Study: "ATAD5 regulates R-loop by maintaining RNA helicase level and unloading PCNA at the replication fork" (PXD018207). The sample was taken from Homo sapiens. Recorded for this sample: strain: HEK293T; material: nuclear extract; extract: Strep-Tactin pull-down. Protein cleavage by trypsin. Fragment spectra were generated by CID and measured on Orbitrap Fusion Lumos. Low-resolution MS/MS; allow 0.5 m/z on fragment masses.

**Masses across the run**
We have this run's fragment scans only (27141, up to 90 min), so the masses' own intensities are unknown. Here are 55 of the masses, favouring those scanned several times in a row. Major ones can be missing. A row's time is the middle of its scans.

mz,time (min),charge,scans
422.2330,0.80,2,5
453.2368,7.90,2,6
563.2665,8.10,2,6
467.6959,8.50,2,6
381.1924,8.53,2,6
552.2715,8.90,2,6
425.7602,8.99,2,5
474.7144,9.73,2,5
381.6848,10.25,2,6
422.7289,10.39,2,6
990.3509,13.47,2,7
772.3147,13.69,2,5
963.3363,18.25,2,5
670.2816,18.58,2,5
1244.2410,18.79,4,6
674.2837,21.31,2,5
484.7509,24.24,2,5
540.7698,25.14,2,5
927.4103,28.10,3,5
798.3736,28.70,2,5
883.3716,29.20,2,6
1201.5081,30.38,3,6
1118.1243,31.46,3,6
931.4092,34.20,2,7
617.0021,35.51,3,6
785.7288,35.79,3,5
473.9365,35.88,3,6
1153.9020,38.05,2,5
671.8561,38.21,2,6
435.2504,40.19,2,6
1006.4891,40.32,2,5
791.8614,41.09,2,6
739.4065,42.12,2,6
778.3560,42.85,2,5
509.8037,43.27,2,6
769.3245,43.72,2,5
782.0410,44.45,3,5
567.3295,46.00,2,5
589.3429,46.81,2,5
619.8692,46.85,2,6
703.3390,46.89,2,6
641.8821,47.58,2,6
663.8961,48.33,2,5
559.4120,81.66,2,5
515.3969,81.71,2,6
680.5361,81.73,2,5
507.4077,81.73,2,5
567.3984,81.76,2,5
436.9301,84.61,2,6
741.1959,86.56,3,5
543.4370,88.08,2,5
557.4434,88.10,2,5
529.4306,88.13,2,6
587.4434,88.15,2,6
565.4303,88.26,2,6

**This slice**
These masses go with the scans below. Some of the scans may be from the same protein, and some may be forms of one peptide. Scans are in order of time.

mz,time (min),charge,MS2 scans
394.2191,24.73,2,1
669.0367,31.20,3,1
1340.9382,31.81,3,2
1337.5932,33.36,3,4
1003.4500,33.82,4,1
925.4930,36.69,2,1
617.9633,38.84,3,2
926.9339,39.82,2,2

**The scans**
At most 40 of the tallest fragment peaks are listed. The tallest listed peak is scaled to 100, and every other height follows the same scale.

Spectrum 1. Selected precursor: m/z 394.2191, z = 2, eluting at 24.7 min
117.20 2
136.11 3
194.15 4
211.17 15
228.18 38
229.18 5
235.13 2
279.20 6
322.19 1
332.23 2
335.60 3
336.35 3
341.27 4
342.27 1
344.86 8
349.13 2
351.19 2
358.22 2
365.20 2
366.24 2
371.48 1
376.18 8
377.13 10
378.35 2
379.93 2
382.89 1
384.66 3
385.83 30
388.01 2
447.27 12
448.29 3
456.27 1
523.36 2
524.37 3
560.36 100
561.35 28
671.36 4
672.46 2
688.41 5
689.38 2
First choice: VQIDNAK
Assignment confidence: 0.95
Also possible: none close
Explained peaks: 211.17 b2-NH3, 228.18 b2, 332.23 y3, 341.27 b3, 344.86 y6(2+), 447.27 y4, 448.29 y4 iso1, 456.27 b4, 560.36 y5, 561.35 y5 iso1, 671.36 y6-NH3, 672.46 y6-NH3 iso1, 688.41 y6, 689.38 y6 iso1

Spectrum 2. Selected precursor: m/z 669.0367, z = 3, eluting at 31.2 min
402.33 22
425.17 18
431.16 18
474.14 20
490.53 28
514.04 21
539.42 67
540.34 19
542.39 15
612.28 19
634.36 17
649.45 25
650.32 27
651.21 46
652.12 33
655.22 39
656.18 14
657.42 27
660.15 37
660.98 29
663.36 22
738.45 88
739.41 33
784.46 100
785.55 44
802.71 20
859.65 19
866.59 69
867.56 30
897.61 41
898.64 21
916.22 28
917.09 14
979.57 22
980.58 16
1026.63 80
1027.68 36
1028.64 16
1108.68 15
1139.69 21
First choice: RTVNALEIELQAQHNLR
Assignment confidence: 0.99
Also possible: none close
Explained peaks: 402.33 y3, 490.53 y8(2+), 514.04 b9(2+), 539.42 y4, 540.34 y4 iso1, 542.39 b5, 634.36 b11(2+), 649.45 y5-H2O, 650.32 y5-NH3, 663.36 parent-H2O(3+), 738.45 y6, 739.41 y6 iso1, 784.46 b7, 785.55 b7 iso1, 802.71 b14(2+), 859.65 b15(2+), 866.59 y7, 867.56 y7 iso1, 897.61 b8, 898.64 b8 iso1, 916.22 b16(2+) or y16-H2O(2+), 979.57 y8, 980.58 y8 iso1, 1026.63 b9, 1027.68 b9 iso1, 1108.68 y9, 1139.69 b10

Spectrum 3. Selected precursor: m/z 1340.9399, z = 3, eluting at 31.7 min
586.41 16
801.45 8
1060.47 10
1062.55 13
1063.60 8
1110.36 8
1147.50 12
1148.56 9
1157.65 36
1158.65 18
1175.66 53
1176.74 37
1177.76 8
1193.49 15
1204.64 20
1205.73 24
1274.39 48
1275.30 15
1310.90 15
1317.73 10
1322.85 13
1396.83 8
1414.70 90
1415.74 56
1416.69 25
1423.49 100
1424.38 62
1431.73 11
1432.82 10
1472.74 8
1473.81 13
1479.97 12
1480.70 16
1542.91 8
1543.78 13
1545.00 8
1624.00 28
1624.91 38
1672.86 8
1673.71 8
First choice: SLLESEDC(cam)KLPSNPC(cam)ATTNAC(cam)EKPIGSC(cam)VTNPC(cam)GPR isolated at M+1
Assignment confidence: 0.85
Also possible: anything else (0.15)
Explained peaks: 586.41 y5, 801.45 y7, 1060.47 y9, 1062.55 b9, 1063.60 b9 iso1, 1110.36 y20(2+), 1147.50 y10, 1148.56 y10 iso1, 1157.65 b10-H2O, 1175.66 b10, 1176.74 b10 iso1, 1193.49 y32(3+), 1204.64 y11, 1274.39 y23(2+), 1317.73 y12, 1396.83 y13-H2O, 1414.70 y13, 1415.74 y13 iso1, 1423.49 y26(2+), 1473.81 b13, 1479.97 y27(2+), 1480.70 b27(2+), 1542.91 y14, 1543.78 y28(2+), 1624.00 y29(2+)

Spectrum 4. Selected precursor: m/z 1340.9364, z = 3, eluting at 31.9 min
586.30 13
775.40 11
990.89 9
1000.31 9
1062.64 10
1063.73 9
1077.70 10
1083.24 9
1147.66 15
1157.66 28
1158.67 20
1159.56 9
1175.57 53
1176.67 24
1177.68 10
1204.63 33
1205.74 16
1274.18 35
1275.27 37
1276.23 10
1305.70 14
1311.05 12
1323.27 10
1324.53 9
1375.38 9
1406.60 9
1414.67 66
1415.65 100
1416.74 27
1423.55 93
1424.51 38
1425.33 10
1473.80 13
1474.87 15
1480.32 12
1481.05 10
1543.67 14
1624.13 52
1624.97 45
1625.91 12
First choice: SLLESEDC(cam)KLPSN(deam)PC(cam)ATTNAC(cam)EKPIGSC(cam)VTNPC(cam)GPR
Assignment confidence: 0.40
Also possible: SLLESEDC(cam)KLPSNPC(cam)ATTN(deam)AC(cam)EKPIGSC(cam)VTNPC(cam)GPR (0.15); SLLESEDC(cam)KLPSNPC(cam)ATTNAC(cam)EKPIGSC(cam)VTN(deam)PC(cam)GPR (0.10); SLLESEDC(cam)KLPSNPC(cam)ATTNAC(cam)EKPIGSC(cam)VTNPC(cam)GPR isolated at M+1 (0.10); anything else (0.25)
Explained peaks, assuming the first: 586.30 y5, 1062.64 b9, 1083.24 y29(3+), 1147.66 y10, 1157.66 b10-H2O, 1158.67 b10-H2O iso1, 1175.57 b10 or b21(2+), 1204.63 y11, 1205.74 y11 iso1, 1274.18 y23(2+), 1375.38 y25(2+), 1414.67 y13, 1423.55 y26(2+), 1474.87 b13, 1480.32 y27(2+), 1481.05 b27(2+), 1624.13 y29(2+)

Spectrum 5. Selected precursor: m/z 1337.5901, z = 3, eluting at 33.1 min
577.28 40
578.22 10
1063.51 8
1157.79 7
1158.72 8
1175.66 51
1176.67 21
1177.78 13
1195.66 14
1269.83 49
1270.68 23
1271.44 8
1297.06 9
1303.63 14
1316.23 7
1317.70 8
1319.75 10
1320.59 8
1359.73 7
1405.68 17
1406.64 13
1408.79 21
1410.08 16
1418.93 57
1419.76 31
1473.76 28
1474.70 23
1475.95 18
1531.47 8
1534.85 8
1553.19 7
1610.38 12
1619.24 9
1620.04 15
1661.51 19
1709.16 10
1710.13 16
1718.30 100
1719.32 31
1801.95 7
First choice: SLLESEDC(cam)KLPSNPC(cam)ATTNAC(cam)EKPIGSC(cam)VTNPC(triox)GPR
Assignment confidence: 0.35
Also possible: anything else (0.65)
Explained peaks: 577.28 y5, 578.22 y5 iso1, 1158.72 b10-NH3, 1175.66 b10, 1176.67 b10 iso1, 1195.66 y11, 1269.83 y23(2+), 1303.63 b23(2+), 1317.70 y24-H2O(2+), 1359.73 b12, 1405.68 y13, 1406.64 y13 iso1, 1408.79 b25(2+), 1418.93 y26(2+), 1473.76 b13, 1474.70 b13 iso1, 1610.38 b29(2+) or y29-H2O(2+), 1619.24 y29(2+), 1709.16 b31-H2O(2+) or b31-NH3(2+), 1801.95 b16

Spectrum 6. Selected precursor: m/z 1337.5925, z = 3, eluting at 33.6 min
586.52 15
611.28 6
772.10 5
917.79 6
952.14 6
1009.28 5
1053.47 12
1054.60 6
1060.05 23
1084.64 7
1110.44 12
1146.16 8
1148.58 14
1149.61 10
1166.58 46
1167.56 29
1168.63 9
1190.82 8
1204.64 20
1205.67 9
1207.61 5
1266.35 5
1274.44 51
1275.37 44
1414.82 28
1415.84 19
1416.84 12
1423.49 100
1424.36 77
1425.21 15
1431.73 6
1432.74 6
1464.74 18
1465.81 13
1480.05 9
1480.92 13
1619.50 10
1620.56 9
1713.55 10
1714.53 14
First choice: SLLESEDC(triox)KLPSNPC(cam)ATTNAC(cam)EKPIGSC(cam)VTNPC(cam)GPR
Assignment confidence: 0.35
Also possible: anything else (0.65)
Explained peaks: 586.52 y5, 772.10 y14(2+), 952.14 y17(2+), 1009.28 y18(2+), 1053.47 b9, 1054.60 b9 iso1, 1110.44 y20(2+), 1148.58 b10-H2O, 1166.58 b10, 1167.56 b10 iso1, 1204.64 y11, 1205.67 y11 iso1, 1274.44 y23(2+), 1414.82 y13, 1415.84 y13 iso1, 1423.49 y26(2+), 1432.74 b26(2+), 1464.74 b13, 1465.81 b13 iso1, 1480.05 y27(2+), 1619.50 y29(2+), 1713.55 b31(2+)

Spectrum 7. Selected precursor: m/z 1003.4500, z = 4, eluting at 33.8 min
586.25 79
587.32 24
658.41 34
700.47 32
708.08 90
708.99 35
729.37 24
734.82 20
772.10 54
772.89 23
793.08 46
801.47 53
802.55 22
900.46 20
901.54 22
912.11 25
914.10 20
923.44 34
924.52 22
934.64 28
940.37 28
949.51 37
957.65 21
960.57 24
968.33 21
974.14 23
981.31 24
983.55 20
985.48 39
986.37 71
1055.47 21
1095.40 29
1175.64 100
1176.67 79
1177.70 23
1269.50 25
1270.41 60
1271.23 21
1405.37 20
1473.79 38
First choice: SLLESEDC(cam)KLPSNPC(cam)ATTNAC(triox)EKPIGSC(cam)VTNPC(cam)GPR
Assignment confidence: 0.35
Also possible: anything else (0.65)
Explained peaks: 586.25 y5, 587.32 y5 iso1, 700.47 y6, 708.08 y13(2+), 772.10 y14(2+), 801.47 y7, 802.55 y7 iso1, 900.46 y8, 901.54 b16(2+), 912.11 y16(2+), 914.10 y25(3+), 1095.40 b20(2+), 1175.64 b10, 1176.67 b10 iso1, 1269.50 y23(2+), 1473.79 b13

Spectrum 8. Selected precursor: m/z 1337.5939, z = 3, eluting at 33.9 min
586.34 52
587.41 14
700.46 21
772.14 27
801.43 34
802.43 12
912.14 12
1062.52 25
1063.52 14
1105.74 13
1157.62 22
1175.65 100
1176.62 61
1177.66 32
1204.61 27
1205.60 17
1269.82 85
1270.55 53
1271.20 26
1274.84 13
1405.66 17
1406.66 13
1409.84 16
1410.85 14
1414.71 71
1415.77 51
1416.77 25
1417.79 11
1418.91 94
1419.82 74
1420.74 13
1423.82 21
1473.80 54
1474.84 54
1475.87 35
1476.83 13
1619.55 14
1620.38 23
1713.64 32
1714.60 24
First choice: SLLESEDC(cam)KLPSNPC(cam)ATTNAC(triox)EKPIGSC(cam)VTNPC(cam)GPR
Assignment confidence: 0.35
Also possible: anything else (0.65)
Explained peaks: 586.34 y5, 587.41 y5 iso1, 700.46 y6, 772.14 y14(2+), 801.43 y7, 802.43 y7 iso1, 912.14 y16(2+), 1062.52 b9, 1063.52 b9 iso1, 1105.74 y20(2+), 1157.62 b10-H2O, 1175.65 b10, 1176.62 b10 iso1, 1204.61 y11, 1205.60 y11 iso1, 1269.82 y23(2+), 1271.20 y34(3+), 1409.84 y26-H2O(2+), 1414.71 y13, 1415.77 y13 iso1, 1418.91 y26(2+), 1423.82 b26-H2O(2+), 1473.80 b13, 1474.84 b13 iso1, 1619.55 y29(2+), 1713.64 b31(2+)

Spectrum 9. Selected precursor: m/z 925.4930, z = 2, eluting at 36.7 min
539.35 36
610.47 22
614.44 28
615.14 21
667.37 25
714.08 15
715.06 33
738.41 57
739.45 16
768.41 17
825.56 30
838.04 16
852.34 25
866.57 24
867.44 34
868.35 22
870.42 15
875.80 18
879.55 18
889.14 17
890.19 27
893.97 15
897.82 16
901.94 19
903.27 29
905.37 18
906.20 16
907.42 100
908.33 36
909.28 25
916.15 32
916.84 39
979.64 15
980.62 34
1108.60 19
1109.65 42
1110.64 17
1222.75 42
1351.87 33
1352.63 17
First choice: TVNALEIELQ(deam)AQHNLR
Assignment confidence: 0.85
Also possible: TVNALEIELQAQ(deam)HNLR (0.10)
These differ only in where the modification sits.
Explained peaks, assuming the first: 539.35 y4, 610.47 b6-H2O, 667.37 y5, 738.41 y6, 739.45 y6 iso1, 768.41 y13(2+), 825.56 y14(2+), 867.44 y7, 868.35 y7 iso1, 870.42 b8, 916.84 parent-H2O(2+), 980.62 y8, 1109.65 y9, 1110.64 y9 iso1, 1222.75 y10, 1351.87 y11

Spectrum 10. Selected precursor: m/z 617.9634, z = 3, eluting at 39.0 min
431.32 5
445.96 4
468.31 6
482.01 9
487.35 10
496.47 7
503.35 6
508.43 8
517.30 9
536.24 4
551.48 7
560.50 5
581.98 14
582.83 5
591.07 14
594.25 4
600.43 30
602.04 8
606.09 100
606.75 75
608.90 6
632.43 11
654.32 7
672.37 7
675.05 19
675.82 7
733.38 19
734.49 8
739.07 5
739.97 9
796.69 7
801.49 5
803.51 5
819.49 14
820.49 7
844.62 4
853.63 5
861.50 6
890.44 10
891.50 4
First choice: EVEQWFATQTEELNK
Assignment confidence: 0.99
Also possible: none close
Explained peaks: 431.32 y7(2+), 468.31 b4-H2O, 482.01 y8(2+), 487.35 b8-H2O(2+), 503.35 y4, 508.43 y9-H2O(2+), 517.30 y9(2+), 581.98 y10-H2O(2+), 591.07 y10(2+), 632.43 y5, 654.32 b5-H2O, 672.37 b5, 733.38 y6, 734.49 y6 iso1, 739.97 b12(2+), 801.49 b6-H2O, 819.49 b6, 820.49 b6 iso1, 861.50 y7, 890.44 b7, 891.50 b7 iso1

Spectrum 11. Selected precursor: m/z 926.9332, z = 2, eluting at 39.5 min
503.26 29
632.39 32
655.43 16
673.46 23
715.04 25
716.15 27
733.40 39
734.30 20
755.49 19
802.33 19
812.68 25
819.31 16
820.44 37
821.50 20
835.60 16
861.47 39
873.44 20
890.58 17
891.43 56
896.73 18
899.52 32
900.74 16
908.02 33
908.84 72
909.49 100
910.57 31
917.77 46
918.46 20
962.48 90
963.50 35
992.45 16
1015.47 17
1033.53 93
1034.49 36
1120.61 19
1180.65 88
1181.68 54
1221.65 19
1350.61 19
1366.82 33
Relative to scan 10, the neutral mass is about 0.98 Da heavier. Shared peaks include scan 10's y4, y5, y6 and y7.
First choice: EVEQ(deam)WFATQTEELNK
Assignment confidence: 0.95
Also possible: none close
Explained peaks: 503.26 y4, 632.39 y5, 655.43 b5-H2O, 673.46 b5, 733.40 y6, 734.30 y6 iso1, 802.33 b6-H2O, 820.44 b6, 821.50 b6 iso1, 861.47 y7, 873.44 b7-H2O, 891.43 b7, 917.77 parent-H2O(2+), 962.48 y8, 963.50 y8 iso1, 992.45 b8, 1015.47 y9-H2O, 1033.53 y9, 1034.49 y9 iso1, 1120.61 b9, 1180.65 y10, 1181.68 y10 iso1, 1221.65 b10, 1350.61 b11, 1366.82 y11

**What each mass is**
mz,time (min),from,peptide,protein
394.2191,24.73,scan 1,VQIDNAK,"KRT33B (or a close relative), a contaminant"
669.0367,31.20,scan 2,RTVNALEIELQAQHNLR,"KRT33B (or a close relative), a contaminant"
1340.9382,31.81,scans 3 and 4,SLLESEDC(cam)KLPSNPC(cam)ATTNAC(cam)EKPIGSC(cam)VTNPC(cam)GPR isolated at M+1,"KRT33B (or a close relative), a contaminant"
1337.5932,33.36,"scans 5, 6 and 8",SLLESEDC(cam)KLPSNPC(cam)ATTNAC(triox)EKPIGSC(cam)VTNPC(cam)GPR (only a guess),"KRT33B (or a close relative), a contaminant, if the peptide is right"
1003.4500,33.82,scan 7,SLLESEDC(cam)KLPSNPC(cam)ATTNAC(triox)EKPIGSC(cam)VTNPC(cam)GPR (only a guess),"KRT33B (or a close relative), a contaminant, if the peptide is right"
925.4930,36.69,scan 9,TVNALEIELQ(deam)AQHNLR (site uncertain),"KRT33B (or a close relative), a contaminant"
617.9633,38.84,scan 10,EVEQWFATQTEELNK,"KRT33B (or a close relative), a contaminant"
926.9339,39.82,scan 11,EVEQ(deam)WFATQTEELNK,"KRT33B (or a close relative), a contaminant"

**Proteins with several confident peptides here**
- Scans 1, 2, 3, 9, 10 and 11: 5 peptides of Keratin, type I cuticular Ha3-II (KRT33B, Q14525), a common contaminant. These scans cover residues 129-135, 242-256, 277-293 and 358-393 of its 404 residues. 4 of the peptides could also come from a close relative. Scans 4, 5, 6, 7 and 8 may belong here too.